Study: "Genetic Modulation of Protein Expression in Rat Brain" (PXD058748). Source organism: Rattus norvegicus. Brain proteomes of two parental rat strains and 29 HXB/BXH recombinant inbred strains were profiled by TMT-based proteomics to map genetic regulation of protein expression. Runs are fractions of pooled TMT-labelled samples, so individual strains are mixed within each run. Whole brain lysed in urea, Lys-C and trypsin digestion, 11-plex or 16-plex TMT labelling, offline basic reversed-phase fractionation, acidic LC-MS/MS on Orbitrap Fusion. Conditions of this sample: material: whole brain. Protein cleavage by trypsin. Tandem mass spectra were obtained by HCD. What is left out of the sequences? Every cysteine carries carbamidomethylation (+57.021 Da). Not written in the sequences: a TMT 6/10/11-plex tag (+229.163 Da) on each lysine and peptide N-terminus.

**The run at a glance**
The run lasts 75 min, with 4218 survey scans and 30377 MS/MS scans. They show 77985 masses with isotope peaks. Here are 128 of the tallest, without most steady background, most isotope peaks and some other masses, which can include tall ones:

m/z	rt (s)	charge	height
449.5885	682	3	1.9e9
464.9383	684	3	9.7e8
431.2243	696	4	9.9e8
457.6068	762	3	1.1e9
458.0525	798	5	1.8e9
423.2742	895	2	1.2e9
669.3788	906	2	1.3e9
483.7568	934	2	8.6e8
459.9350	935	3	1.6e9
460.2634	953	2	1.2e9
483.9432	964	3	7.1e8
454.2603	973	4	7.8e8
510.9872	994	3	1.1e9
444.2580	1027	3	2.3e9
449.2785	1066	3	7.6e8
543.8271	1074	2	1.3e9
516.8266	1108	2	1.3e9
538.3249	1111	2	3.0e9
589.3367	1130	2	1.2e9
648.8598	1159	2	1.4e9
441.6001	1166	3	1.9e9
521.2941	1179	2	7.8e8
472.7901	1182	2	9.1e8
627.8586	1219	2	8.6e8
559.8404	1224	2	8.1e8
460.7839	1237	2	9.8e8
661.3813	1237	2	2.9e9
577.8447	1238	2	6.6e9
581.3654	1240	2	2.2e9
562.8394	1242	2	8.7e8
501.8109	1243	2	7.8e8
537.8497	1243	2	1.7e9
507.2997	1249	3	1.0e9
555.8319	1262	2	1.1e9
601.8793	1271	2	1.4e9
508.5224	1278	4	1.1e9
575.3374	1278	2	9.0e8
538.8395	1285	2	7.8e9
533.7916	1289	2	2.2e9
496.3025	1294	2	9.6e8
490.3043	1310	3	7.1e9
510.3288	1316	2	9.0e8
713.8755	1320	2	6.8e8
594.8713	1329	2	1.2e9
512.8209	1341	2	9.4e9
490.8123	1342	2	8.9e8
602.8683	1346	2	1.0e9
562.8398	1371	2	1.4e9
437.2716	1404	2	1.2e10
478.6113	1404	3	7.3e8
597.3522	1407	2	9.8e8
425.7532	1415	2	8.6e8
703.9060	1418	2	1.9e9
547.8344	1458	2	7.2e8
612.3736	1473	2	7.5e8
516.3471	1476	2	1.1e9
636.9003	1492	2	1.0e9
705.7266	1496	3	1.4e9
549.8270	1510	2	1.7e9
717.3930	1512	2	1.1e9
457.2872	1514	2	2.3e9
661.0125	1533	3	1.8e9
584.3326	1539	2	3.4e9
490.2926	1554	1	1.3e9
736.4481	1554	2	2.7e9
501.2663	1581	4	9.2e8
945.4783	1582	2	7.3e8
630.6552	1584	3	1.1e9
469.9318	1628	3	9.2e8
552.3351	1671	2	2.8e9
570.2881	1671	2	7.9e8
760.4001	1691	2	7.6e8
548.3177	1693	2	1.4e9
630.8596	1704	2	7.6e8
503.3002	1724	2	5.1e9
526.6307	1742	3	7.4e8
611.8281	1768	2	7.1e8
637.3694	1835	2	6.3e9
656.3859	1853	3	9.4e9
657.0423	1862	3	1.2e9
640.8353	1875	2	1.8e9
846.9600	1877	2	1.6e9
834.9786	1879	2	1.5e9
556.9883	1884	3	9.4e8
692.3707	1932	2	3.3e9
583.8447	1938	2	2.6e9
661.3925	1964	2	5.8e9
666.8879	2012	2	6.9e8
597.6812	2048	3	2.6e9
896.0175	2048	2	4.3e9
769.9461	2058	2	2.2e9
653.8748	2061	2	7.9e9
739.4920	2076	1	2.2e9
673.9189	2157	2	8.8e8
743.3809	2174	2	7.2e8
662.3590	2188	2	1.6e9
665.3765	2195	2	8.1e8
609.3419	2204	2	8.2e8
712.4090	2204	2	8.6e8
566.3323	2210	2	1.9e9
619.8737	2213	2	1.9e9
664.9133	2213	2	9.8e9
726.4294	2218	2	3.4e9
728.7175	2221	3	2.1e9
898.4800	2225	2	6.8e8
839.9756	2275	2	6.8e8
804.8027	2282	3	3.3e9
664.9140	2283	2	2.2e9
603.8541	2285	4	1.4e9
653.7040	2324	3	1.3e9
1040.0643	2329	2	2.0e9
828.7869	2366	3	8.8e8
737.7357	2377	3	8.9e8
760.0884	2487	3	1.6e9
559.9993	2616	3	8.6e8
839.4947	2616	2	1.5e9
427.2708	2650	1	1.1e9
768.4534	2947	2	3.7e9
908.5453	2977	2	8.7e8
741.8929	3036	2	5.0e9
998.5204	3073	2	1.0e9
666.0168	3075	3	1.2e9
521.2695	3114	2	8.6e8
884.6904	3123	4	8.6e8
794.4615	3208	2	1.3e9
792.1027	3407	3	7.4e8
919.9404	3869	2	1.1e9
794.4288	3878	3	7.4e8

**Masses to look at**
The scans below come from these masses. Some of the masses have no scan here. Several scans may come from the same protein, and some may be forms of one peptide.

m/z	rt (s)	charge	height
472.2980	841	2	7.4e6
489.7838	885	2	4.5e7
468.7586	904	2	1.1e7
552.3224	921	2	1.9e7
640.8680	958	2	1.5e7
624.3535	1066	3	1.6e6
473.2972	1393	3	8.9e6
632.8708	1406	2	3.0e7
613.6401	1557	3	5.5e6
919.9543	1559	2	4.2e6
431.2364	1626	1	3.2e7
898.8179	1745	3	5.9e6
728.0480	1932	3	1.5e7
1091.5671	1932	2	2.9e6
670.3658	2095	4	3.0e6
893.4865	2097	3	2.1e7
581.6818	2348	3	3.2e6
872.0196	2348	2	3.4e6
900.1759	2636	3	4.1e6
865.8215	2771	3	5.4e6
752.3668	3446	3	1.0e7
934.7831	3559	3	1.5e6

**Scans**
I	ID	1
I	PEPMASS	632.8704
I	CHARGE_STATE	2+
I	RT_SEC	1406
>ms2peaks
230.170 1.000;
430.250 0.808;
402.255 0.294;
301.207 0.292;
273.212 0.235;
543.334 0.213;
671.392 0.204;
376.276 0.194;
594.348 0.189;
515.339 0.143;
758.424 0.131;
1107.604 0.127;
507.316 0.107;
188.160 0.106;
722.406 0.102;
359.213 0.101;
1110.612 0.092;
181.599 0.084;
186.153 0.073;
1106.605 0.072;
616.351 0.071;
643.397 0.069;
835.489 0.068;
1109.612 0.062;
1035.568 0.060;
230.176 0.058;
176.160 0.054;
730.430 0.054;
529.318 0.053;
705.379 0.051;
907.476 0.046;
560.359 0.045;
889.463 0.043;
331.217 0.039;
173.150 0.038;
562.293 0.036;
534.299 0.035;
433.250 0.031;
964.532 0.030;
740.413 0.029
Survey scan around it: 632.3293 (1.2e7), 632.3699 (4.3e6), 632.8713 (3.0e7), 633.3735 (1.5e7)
Proposed sequence: AEIQSMK
Match probability: 0.99
Source protein: Guided entry of tail-anchored proteins factor 1 (Get1, Q6P6S5)
Assignments:
  230.170 intact tag
  273.212 a(1)+
  301.207 b(1)+
  376.276 y(1)+
  402.255 a(2)+
  430.250 b(2)+
  507.316 y(2)+
  515.339 a(3)+
  543.334 b(3)+
  594.348 y(3)+
  643.397 a(4)+
  671.392 b(4)+
  705.379 y(4)-NH3+
  722.406 y(4)+
  730.430 a(5)+
  740.413 b(5)-H2O+
  758.424 b(5)+
  835.489 y(5)+
  889.463 b(6)+
  964.532 y(6)+

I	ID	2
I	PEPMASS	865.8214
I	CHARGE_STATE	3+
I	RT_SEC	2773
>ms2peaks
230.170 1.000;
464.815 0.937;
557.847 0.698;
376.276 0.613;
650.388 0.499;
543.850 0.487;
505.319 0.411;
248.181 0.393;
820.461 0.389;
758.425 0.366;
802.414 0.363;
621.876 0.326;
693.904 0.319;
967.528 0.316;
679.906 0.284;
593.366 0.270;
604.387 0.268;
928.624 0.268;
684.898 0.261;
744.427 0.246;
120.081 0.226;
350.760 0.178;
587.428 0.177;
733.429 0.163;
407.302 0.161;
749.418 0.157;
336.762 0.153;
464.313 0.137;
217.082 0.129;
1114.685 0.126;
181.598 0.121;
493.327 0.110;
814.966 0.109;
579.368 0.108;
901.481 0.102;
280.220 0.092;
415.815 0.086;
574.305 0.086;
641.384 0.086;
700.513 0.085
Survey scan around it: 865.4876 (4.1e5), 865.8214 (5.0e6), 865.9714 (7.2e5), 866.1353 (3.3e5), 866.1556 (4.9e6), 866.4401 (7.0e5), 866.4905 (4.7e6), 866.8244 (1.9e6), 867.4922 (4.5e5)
Proposed sequence: KLLDGEAGGSELFSEVEK
Match probability: 0.99
Source protein: RCG51505, isoform CRA_a (Palm3, A6IYB5)
Assignments:
  120.081 imm. F
  217.082 int SE
  230.170 intact tag
  350.760 b(2)++
  376.276 y(1)+
  407.302 b(3)++
  464.815 b(4)++
  493.327 b(5)++
  505.319 y(2)+
  557.847 b(6)++
  587.428 b(1)+
  593.366 b(7)++
  604.387 y(3)+
  621.876 b(8)++
  641.384 b(9)-H2O++
  650.388 b(9)++
  684.898 b(10)-H2O++
  693.904 b(10)++
  700.513 b(2)+
  733.429 y(4)+
  749.418 b(11)-H2O++
  758.425 b(11)++
  814.966 b(12)++
  820.461 y(5)+
  928.624 b(4)+
  967.528 y(6)+
  1114.685 b(6)+

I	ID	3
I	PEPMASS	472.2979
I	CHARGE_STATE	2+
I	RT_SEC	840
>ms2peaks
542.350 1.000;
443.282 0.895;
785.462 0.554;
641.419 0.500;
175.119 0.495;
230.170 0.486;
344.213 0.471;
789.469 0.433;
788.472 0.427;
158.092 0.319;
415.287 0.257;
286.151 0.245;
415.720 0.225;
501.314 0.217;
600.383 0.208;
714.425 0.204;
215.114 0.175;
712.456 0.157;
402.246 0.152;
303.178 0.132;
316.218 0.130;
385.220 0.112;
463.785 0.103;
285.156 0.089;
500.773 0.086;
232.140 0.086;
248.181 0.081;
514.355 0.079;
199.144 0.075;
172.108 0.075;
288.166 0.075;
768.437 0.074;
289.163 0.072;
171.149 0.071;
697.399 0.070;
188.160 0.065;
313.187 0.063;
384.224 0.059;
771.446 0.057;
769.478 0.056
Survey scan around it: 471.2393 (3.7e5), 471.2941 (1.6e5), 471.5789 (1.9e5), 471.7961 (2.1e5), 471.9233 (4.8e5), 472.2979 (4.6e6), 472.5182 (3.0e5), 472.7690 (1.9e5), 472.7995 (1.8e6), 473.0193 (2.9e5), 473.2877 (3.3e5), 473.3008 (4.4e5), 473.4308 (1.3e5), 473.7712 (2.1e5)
Proposed sequence: NVVVAGR
Match probability: 0.99
Source protein: Bifunctional methylenetetrahydrofolate dehydrogenase/cyclohydrolase 2, mitochondrial (Mthfd2l, D3ZUA0)
Assignments:
  158.092 y(1)-NH3+
  171.149 int VV-CO
  175.119 y(1)+
  199.144 int VV
  215.114 y(2)-NH3+
  230.170 intact tag
  232.140 y(2)+
  286.151 y(3)-NH3+
  303.178 y(3)+
  316.218 a(1)+
  344.213 b(1)+
  385.220 y(4)-NH3+
  402.246 y(4)+
  415.287 a(2)+
  443.282 b(2)+
  463.785 precursor-NH3++
  501.314 y(5)+
  514.355 a(3)+
  542.350 b(3)+
  600.383 y(6)+
  641.419 b(4)+
  712.456 b(5)+
  769.478 b(6)+

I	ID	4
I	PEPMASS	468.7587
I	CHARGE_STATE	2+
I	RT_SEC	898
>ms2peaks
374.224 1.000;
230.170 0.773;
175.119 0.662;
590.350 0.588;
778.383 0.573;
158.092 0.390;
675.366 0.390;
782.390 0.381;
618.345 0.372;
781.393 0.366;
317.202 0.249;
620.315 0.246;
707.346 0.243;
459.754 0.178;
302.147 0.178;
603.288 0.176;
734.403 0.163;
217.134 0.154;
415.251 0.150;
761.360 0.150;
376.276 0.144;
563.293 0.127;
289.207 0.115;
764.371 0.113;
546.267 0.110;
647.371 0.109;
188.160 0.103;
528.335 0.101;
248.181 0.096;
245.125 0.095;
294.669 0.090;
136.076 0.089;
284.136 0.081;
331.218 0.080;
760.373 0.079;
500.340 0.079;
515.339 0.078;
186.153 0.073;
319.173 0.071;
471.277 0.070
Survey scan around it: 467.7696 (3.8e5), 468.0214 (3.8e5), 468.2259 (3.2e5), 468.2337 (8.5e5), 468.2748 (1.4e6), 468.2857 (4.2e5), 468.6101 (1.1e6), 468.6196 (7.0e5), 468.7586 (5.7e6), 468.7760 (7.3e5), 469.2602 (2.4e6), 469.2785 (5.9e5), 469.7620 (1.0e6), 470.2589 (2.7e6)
Proposed sequence: SGPFGSR
Match probability: 0.99
Source protein: RAP1, GTPase activating protein 1, isoform CRA_a (Rap1gap, A6ITE4)
Assignments:
  158.092 y(1)-NH3+
  175.119 y(1)+
  230.170 intact tag
  245.125 y(2)-NH3+
  289.207 a(1)+
  302.147 y(3)-NH3+
  317.202 b(1)+
  319.173 y(3)+
  374.224 b(2)+
  459.754 precursor-H2O++
  471.277 b(3)+
  546.267 y(5)-NH3+
  563.293 y(5)+
  590.350 a(4)+
  603.288 y(6)-NH3+
  618.345 b(4)+
  620.315 y(6)+
  647.371 a(5)+
  675.366 b(5)+

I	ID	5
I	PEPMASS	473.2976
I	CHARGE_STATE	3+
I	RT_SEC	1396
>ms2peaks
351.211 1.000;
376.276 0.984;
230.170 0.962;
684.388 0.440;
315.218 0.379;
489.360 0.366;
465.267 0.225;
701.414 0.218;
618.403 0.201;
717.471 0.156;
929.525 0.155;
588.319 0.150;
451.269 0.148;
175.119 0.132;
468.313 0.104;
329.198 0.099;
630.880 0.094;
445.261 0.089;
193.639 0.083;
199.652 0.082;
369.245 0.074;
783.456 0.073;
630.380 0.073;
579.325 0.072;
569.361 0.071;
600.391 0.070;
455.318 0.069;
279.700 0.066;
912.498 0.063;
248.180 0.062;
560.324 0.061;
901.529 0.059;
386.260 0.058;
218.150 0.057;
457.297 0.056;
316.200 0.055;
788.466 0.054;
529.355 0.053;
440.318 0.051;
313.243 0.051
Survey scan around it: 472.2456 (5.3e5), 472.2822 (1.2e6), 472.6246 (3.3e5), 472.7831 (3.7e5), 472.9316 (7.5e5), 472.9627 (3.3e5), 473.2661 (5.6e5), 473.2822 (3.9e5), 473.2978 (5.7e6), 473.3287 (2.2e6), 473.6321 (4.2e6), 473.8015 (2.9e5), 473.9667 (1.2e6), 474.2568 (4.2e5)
Proposed sequence: RVTDVELK
Match probability: 0.99
Source protein: Ubiquitin carboxyl-terminal hydrolase 32 (Usp32, A0A8I6A5X2)
Assignments:
  193.639 b(1)++
  230.170 intact tag
  351.211 b(4)++
  376.276 y(1)+
  465.267 b(6)++
  468.313 b(2)-NH3+
  489.360 y(2)+
  569.361 b(3)-NH3+
  600.391 y(3)-H2O+
  618.403 y(3)+
  684.388 b(4)-NH3+
  701.414 b(4)+
  717.471 y(4)+
  783.456 b(5)-NH3+
  901.529 a(6)+
  912.498 b(6)-NH3+
  929.525 b(6)+

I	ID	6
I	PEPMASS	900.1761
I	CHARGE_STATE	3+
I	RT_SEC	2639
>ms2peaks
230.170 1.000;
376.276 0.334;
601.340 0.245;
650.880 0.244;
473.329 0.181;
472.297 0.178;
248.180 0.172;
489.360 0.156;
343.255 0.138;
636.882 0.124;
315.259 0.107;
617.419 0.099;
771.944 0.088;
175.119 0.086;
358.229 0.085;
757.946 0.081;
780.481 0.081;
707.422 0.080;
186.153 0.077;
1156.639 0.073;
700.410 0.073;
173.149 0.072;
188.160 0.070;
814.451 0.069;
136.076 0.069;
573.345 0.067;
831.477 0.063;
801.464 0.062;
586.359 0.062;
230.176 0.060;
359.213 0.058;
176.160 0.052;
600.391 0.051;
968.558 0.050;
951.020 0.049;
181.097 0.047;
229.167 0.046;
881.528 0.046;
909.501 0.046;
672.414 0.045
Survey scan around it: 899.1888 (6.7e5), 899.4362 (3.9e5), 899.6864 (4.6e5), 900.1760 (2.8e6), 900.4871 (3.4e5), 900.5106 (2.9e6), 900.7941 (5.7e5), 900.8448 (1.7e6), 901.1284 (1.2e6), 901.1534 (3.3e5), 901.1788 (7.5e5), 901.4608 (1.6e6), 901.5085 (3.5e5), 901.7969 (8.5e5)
Proposed sequence: LEEVNKEIESTSTYQLK
Match probability: 0.99
Source protein: Nitric oxide synthase 1 (Nos1, P29476)
Assignments:
  136.076 imm. Y
  230.170 intact tag
  315.259 a(1)+
  343.255 b(1)+
  376.276 y(1)+
  472.297 b(2)+
  489.360 y(2)+
  573.345 a(3)+
  586.359 b(6)++
  600.391 y(3)-NH3+
  601.340 b(3)+
  617.419 y(3)+
  650.880 b(7)++
  672.414 a(4)+
  700.410 b(4)+
  707.422 b(8)++
  771.944 b(9)++
  780.481 y(4)+
  814.451 b(5)+
  881.528 y(5)+
  909.501 b(12)++
  951.020 b(13)-H2O++
  968.558 y(6)+
  1156.639 y(8)+

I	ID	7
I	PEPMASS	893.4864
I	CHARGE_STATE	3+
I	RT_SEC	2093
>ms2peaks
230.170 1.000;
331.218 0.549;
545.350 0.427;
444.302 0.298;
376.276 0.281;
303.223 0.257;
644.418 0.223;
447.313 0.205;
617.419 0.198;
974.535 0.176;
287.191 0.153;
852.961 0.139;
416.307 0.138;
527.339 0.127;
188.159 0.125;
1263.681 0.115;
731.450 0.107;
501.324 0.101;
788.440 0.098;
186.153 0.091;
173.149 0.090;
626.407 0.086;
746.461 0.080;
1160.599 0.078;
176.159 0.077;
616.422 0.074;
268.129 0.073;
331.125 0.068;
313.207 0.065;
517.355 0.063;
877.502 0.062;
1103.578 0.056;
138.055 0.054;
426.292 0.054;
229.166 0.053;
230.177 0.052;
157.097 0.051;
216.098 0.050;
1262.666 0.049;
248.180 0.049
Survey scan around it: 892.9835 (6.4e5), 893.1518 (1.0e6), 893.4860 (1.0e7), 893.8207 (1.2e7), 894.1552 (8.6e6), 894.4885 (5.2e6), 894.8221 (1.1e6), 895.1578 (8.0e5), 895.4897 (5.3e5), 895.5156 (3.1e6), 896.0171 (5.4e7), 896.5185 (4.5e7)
Proposed sequence: TITVSQDEGVRPSTTMEGLAK
Match probability: 0.99
Source protein: 3-ketoacyl-CoA thiolase A, peroxisomal (Acaa1a, P21775) (or a close relative)
Assignments:
  157.097 int GV
  216.098 int SQ
  230.170 intact tag
  303.223 a(1)+
  331.125 int SQD
  331.218 b(1)+
  376.276 y(1)+
  416.307 a(2)+
  426.292 b(2)-H2O+
  444.302 b(2)+
  447.313 y(2)+
  517.355 a(3)+
  527.339 b(3)-H2O+
  545.350 b(3)+
  616.422 a(4)+
  617.419 y(4)+
  626.407 b(4)-H2O+
  644.418 b(4)+
  731.450 b(5)+
  746.461 y(5)+
  788.440 y(13)++
  852.961 y(14)++
  877.502 y(6)+
  974.535 b(7)+
  1103.578 b(8)+
  1160.599 b(9)+
  1263.681 y(10)+

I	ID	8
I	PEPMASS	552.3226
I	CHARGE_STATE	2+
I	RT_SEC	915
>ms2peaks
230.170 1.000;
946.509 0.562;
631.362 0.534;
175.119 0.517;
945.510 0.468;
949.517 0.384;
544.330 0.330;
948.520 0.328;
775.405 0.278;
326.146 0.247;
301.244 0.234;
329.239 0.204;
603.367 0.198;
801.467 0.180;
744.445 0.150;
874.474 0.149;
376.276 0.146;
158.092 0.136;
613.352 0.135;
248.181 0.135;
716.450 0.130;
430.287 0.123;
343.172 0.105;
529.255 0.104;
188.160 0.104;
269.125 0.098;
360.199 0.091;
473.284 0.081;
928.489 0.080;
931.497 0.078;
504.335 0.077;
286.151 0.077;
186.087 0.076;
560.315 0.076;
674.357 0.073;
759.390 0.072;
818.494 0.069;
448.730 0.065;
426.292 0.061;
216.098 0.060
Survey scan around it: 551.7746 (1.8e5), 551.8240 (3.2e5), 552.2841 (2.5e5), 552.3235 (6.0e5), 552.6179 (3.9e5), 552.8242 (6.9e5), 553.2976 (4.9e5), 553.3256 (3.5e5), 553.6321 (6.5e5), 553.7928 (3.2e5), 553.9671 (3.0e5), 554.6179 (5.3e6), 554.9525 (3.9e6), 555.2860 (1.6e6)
Proposed sequence: VTNSLGQR
Match probability: 0.99
Source protein: DNA (cytosine-5)-methyltransferase 1 (Dnmt1, Q9Z330)
Assignments:
  158.092 y(1)-NH3+
  175.119 y(1)+
  186.087 int GQ
  216.098 int TN
  230.170 intact tag
  286.151 y(2)-NH3+
  301.244 a(1)+
  329.239 b(1)+
  343.172 y(3)-NH3+
  360.199 y(3)+
  430.287 b(2)+
  473.284 y(4)+
  544.330 b(3)+
  560.315 y(5)+
  603.367 a(4)+
  613.352 b(4)-H2O+
  631.362 b(4)+
  674.357 y(6)+
  716.450 a(5)+
  744.445 b(5)+
  775.405 y(7)+
  801.467 b(6)+

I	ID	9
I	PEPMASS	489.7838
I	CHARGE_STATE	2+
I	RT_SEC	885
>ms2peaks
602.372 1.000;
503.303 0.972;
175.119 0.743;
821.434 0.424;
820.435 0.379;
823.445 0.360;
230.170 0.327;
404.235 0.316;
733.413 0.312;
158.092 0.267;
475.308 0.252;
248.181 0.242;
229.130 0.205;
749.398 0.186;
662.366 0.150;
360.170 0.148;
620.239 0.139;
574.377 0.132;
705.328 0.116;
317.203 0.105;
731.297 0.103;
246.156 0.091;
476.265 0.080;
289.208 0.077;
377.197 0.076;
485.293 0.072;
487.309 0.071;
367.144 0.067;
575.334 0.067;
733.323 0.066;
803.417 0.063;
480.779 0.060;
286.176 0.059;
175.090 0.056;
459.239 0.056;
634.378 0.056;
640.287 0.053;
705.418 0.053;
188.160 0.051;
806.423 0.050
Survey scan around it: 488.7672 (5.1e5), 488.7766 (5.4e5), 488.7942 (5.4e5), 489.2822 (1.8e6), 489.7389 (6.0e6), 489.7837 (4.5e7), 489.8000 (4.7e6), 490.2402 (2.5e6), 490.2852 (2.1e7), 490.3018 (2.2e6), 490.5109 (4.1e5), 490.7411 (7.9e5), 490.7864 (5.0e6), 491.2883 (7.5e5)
Proposed sequence: SSVVMAR
Match probability: 0.99
Source protein: Kinectin 1 (Ktn1, A0A8I6A4W2)
Assignments:
  158.092 y(1)-NH3+
  175.119 y(1)+
  229.130 y(2)-NH3+
  230.170 intact tag
  246.156 y(2)+
  286.176 int SVV
  289.208 a(1)+
  317.203 b(1)+
  360.170 y(3)-NH3+
  377.197 y(3)+
  404.235 b(2)+
  459.239 y(4)-NH3+
  475.308 a(3)+
  476.265 y(4)+
  480.779 precursor-H2O++
  485.293 b(3)-H2O+
  503.303 b(3)+
  574.377 a(4)+
  575.334 y(5)+
  602.372 b(4)+
  662.366 y(6)+
  705.418 a(5)+
  733.413 b(5)+

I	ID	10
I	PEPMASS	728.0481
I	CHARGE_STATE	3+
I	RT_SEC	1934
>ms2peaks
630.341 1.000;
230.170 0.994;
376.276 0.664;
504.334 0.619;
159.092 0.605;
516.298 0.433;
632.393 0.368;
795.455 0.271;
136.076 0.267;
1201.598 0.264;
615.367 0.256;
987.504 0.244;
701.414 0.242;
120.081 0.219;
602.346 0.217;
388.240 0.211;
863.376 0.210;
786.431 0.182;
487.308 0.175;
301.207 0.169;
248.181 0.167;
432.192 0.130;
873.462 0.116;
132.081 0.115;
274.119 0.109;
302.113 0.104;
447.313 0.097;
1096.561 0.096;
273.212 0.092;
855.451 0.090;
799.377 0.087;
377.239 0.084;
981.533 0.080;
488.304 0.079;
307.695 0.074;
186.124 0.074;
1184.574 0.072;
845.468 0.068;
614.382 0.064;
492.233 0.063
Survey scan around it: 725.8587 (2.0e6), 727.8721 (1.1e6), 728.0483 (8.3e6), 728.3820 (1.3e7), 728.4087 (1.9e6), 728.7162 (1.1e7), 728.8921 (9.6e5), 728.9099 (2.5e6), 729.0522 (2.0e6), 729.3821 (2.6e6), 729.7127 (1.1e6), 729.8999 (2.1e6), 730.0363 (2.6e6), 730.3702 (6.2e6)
Proposed sequence: ASQNVGSNVDWYQQK
Match probability: 0.99
Source protein: RCG56561 (rCG_56561, A6IA53)
Assignments:
  136.076 imm. Y
  159.092 imm. W
  230.170 intact tag
  273.212 a(1)+
  274.119 int DW-CO
  301.207 b(1)+
  302.113 int DW
  376.276 y(1)+
  388.240 b(2)+
  487.308 y(2)-NH3+
  488.304 a(3)+
  504.334 y(2)+
  516.298 b(3)+
  602.346 a(4)+
  614.382 y(3)-H2O+
  615.367 y(3)-NH3+
  630.341 b(4)+
  632.393 y(3)+
  786.431 b(6)+
  795.455 y(4)+
  845.468 a(7)+
  855.451 b(7)-H2O+
  873.462 b(7)+
  981.533 y(5)+
  987.504 b(8)+
  1096.561 y(6)+
  1184.574 b(10)-NH3+
  1201.598 b(10)+

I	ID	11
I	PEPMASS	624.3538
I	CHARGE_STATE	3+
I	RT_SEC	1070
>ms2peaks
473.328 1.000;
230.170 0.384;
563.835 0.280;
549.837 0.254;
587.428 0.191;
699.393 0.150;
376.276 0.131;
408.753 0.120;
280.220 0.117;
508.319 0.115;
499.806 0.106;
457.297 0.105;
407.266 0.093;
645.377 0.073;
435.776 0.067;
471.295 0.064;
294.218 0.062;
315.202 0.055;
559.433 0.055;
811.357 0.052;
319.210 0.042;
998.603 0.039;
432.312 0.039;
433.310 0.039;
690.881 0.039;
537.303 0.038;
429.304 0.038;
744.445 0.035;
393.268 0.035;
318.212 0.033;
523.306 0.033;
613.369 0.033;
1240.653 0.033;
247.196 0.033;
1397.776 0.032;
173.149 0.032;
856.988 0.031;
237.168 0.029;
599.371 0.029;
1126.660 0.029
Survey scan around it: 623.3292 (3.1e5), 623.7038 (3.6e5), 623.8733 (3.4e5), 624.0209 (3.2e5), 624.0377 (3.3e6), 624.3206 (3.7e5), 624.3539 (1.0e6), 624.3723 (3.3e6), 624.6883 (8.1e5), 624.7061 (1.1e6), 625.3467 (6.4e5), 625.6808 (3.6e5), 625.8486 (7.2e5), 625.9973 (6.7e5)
Proposed sequence: KNDQETFSSK
Match probability: 0.90
Source protein: EF-hand calcium binding domain 7 (Efcab7, A0A8I5Y0R4)
Assignments:
  230.170 intact tag
  294.218 b(1)++
  376.276 y(1)+
  408.753 b(3)++
  537.303 b(5)++
  559.433 a(1)+
  587.428 b(1)+
Probably co-isolated: KPEGAGQVGDPK, 3+, precursor 624.04. Ions: y(2)+ 473.328, y(4)+ 645.377, y(5)+ 744.445, b(6)+ 998.603, b(7)+ 1126.660, b(10)+ 1397.776

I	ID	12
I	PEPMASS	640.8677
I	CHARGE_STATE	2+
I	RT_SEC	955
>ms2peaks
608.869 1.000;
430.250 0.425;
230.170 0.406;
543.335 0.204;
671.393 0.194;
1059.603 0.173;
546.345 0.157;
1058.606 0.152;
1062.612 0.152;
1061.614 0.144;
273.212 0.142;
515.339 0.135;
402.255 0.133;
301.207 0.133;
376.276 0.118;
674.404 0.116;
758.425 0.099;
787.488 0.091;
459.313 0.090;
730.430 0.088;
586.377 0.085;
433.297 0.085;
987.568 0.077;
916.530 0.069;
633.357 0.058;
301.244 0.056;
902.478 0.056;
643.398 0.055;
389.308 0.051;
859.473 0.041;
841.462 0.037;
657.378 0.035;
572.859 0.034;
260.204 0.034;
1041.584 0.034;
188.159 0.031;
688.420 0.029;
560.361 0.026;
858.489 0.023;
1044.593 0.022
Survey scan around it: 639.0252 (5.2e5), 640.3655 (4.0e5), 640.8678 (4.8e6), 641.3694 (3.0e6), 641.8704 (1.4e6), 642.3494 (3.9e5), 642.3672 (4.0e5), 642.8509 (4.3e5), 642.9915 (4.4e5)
Compared with scan 1, this peptide measures about 15.99 Da heavier. Recurring here: scan 1's b(1)+, b(2)+, b(3)+, b(4)+, b(5)+ and y(1)+.
Proposed sequence: AEIQSM[Oxidation]K
Match probability: 0.99
Source protein: Guided entry of tail-anchored proteins factor 1 (Get1, Q6P6S5)
Assignments:
  230.170 intact tag
  273.212 a(1)+
  301.207 b(1)+
  376.276 y(1)+
  402.255 a(2)+
  430.250 b(2)+
  459.313 y(2)-CH4SO+
  515.339 a(3)+
  543.335 b(3)+
  546.345 y(3)-CH4SO+
  608.869 precursor-CH4SO++
  643.398 a(4)+
  671.393 b(4)+
  674.404 y(4)-CH4SO+
  730.430 a(5)+
  758.425 b(5)+
  787.488 y(5)-CH4SO+
  841.462 b(6)-CH4SO+
  916.530 y(6)-CH4SO+

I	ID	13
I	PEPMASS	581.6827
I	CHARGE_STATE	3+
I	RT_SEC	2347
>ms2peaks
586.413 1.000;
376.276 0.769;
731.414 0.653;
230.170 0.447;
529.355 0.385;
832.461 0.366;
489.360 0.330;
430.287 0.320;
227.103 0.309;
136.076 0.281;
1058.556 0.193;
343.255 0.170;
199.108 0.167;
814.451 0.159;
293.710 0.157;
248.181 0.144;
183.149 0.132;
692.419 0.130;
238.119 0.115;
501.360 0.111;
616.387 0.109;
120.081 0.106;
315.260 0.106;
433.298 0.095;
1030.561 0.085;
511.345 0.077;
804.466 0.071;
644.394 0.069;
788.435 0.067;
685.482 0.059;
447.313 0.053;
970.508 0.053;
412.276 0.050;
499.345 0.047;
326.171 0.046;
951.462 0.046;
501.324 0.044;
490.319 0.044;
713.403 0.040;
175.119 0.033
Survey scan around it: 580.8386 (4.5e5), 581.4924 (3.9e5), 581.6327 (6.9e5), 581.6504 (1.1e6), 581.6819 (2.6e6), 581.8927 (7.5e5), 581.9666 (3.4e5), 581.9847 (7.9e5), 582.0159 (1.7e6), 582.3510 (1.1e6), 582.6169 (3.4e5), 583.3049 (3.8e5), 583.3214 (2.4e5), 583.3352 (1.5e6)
Proposed sequence: ISVSDTPEVPIK
Match probability: 0.99
Source protein: Dual specificity protein phosphatase 15 (Dusp15, B4F7B7)
Assignments:
  199.108 int TP
  227.103 int PE
  230.170 intact tag
  293.710 y(3)++
  315.260 a(1)+
  326.171 int PEV
  343.255 b(1)+
  376.276 y(1)+
  412.276 b(2)-H2O+
  430.287 b(2)+
  489.360 y(2)+
  501.360 a(3)+
  511.345 b(3)-H2O+
  529.355 b(3)+
  586.413 y(3)+
  616.387 b(4)+
  685.482 y(4)+
  713.403 b(5)-H2O+
  731.414 b(5)+
  804.466 a(6)+
  814.451 b(6)-H2O+
  832.461 b(6)+
  1030.561 a(8)+
  1058.556 b(8)+

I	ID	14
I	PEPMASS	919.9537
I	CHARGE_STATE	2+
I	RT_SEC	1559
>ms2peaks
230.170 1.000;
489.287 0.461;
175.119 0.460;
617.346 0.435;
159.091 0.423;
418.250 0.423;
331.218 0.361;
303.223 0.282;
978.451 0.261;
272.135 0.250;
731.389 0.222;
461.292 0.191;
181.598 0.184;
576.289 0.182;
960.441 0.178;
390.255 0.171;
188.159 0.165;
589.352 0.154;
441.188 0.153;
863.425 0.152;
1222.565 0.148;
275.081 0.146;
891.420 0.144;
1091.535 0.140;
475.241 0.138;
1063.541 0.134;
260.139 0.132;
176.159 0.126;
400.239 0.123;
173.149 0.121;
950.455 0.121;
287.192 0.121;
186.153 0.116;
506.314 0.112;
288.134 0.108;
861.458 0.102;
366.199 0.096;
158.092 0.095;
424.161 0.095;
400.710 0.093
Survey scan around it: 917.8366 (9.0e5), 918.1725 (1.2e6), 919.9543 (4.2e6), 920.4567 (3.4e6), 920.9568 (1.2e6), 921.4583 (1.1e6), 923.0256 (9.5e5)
Proposed sequence: TSAQNCSLATTWNR
Match probability: 0.99
Source protein: Large ribosomal subunit protein mL37 (Mrpl37, Q6AXT0)
Assignments:
  158.092 y(1)-NH3+
  159.091 imm. W
  175.119 y(1)+
  230.170 intact tag
  260.139 int TW-CO
  272.135 y(2)-NH3+
  275.081 int NC
  288.134 int TW
  303.223 a(1)+
  331.218 b(1)+
  390.255 a(2)+
  400.239 b(2)-H2O+
  418.250 b(2)+
  461.292 a(3)+
  475.241 y(3)+
  489.287 b(3)+
  576.289 y(4)+
  589.352 a(4)+
  617.346 b(4)+
  731.389 b(5)+
  861.458 y(7)+
  863.425 a(6)+
  891.420 b(6)+
  950.455 a(7)+
  960.441 b(7)-H2O+
  978.451 b(7)+
  1063.541 a(8)+
  1091.535 b(8)+
  1222.565 y(10)+

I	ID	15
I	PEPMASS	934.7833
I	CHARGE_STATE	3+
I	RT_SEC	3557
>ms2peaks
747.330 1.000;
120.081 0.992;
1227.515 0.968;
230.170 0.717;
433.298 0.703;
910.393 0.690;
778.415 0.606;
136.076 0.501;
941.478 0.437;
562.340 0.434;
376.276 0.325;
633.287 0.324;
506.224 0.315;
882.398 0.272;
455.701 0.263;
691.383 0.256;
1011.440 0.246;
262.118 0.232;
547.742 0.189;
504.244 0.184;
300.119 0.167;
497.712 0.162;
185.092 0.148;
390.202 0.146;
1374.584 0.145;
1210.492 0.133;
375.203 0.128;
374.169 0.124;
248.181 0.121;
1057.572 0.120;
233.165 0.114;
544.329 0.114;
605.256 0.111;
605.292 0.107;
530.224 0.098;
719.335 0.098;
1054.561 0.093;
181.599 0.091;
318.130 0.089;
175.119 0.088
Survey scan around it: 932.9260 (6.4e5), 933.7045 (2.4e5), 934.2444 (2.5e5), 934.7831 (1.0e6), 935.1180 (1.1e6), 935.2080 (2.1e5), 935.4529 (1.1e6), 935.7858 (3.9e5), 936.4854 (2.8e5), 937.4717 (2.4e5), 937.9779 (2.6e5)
Proposed sequence: CNENYTTDFIFNLYSEEGK
Match probability: 0.99
Source protein: ATP-dependent 6-phosphofructokinase, muscle type (Pfkm, P47858)
Assignments:
  120.081 imm. F
  136.076 imm. Y
  230.170 intact tag
  262.118 int FN
  300.119 int TTD-H2O
  318.130 int TTD
  375.203 int IFN
  376.276 y(1)+
  390.202 b(1)+
  433.298 y(2)+
  504.244 b(2)+
  544.329 y(3)-H2O+
  562.340 y(3)+
  605.292 a(3)+
  633.287 b(3)+
  691.383 y(4)+
  719.335 a(4)+
  747.330 b(4)+
  778.415 y(5)+
  882.398 a(5)+
  910.393 b(5)+
  941.478 y(6)+
  1011.440 b(6)+
  1054.561 y(7)+
  1210.492 b(8)-NH3+
  1227.515 b(8)+
  1374.584 b(9)+

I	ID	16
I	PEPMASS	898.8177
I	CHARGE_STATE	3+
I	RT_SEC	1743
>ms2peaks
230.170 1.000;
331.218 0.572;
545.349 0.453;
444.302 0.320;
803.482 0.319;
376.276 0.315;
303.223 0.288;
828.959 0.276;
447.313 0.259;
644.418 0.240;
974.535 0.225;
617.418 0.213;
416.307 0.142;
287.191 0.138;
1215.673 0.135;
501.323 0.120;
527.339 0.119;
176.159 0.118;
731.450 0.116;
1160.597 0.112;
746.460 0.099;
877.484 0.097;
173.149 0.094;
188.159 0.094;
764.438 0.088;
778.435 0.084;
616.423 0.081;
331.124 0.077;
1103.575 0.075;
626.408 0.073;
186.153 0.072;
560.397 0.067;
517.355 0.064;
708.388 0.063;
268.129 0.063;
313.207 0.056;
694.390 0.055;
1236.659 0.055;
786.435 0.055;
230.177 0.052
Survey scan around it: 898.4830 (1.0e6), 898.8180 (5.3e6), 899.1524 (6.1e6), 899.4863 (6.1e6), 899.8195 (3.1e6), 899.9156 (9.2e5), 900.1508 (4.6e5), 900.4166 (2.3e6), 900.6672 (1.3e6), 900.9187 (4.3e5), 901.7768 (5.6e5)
Compared with scan 7, the neutral mass is about 15.99 Da heavier. Shared peaks include that scan's b(5)+, b(7)+, b(8)+, b(9)+, y(1)+, y(2)+, y(4)+ and y(5)+.
Proposed sequence: TITVSQDEGVRPSTTM[Oxidation]EGLAK
Match probability: 0.99
Source protein: 3-ketoacyl-CoA thiolase A, peroxisomal (Acaa1a, P21775) (or a close relative)
Assignments:
  230.170 intact tag
  303.223 a(1)+
  331.124 int SQD
  331.218 b(1)+
  376.276 y(1)+
  416.307 a(2)+
  444.302 b(2)+
  447.313 y(2)+
  517.355 a(3)+
  527.339 b(3)-H2O+
  545.349 b(3)+
  560.397 y(3)+
  616.423 a(4)+
  617.418 y(4)+
  626.408 b(4)-H2O+
  644.418 b(4)+
  708.388 b(11)++
  731.450 b(5)+
  746.460 y(5)+
  877.484 precursor-CH4SO+++
  974.535 b(7)+
  1103.575 b(8)+
  1160.597 b(9)+
  1215.673 y(10)-CH4SO+

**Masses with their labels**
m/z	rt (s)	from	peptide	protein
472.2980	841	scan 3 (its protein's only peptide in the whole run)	NVVVAGR	Mthfd2l (rests on one peptide)
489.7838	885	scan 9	SSVVMAR	Ktn1
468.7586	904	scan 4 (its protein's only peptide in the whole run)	SGPFGSR	Rap1gap (rests on one peptide)
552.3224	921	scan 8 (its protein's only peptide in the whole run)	VTNSLGQR	Dnmt1 (rests on one peptide)
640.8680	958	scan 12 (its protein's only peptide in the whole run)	AEIQSM[Oxidation]K	Get1 (rests on one peptide)
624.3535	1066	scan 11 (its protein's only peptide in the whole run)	KNDQETFSSK	Efcab7 (rests on one peptide)
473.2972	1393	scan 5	RVTDVELK	Usp32
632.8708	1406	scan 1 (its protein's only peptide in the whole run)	AEIQSMK	Get1 (rests on one peptide)
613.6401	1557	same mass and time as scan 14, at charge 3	TSAQNCSLATTWNR	Mrpl37
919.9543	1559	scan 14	TSAQNCSLATTWNR	Mrpl37
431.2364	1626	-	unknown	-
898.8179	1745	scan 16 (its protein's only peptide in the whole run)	TITVSQDEGVRPSTTM[Oxidation]EGLAK	Acaa1a (or a close relative) (rests on one peptide)
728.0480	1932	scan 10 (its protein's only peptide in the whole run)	ASQNVGSNVDWYQQK	RCG56561 (A6IA53) (rests on one peptide)
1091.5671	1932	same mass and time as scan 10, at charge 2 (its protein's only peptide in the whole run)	ASQNVGSNVDWYQQK	RCG56561 (A6IA53) (rests on one peptide)
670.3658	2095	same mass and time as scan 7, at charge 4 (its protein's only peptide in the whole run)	TITVSQDEGVRPSTTMEGLAK	Acaa1a (or a close relative) (rests on one peptide)
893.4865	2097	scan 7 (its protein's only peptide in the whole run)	TITVSQDEGVRPSTTMEGLAK	Acaa1a (or a close relative) (rests on one peptide)
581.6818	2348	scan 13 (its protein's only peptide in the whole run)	ISVSDTPEVPIK	Dusp15 (rests on one peptide)
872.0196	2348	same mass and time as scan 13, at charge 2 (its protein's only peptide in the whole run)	ISVSDTPEVPIK	Dusp15 (rests on one peptide)
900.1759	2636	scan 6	LEEVNKEIESTSTYQLK	Nos1
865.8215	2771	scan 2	KLLDGEAGGSELFSEVEK	Palm3
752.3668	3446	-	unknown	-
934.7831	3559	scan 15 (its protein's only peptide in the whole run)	CNENYTTDFIFNLYSEEGK	Pfkm (rests on one peptide)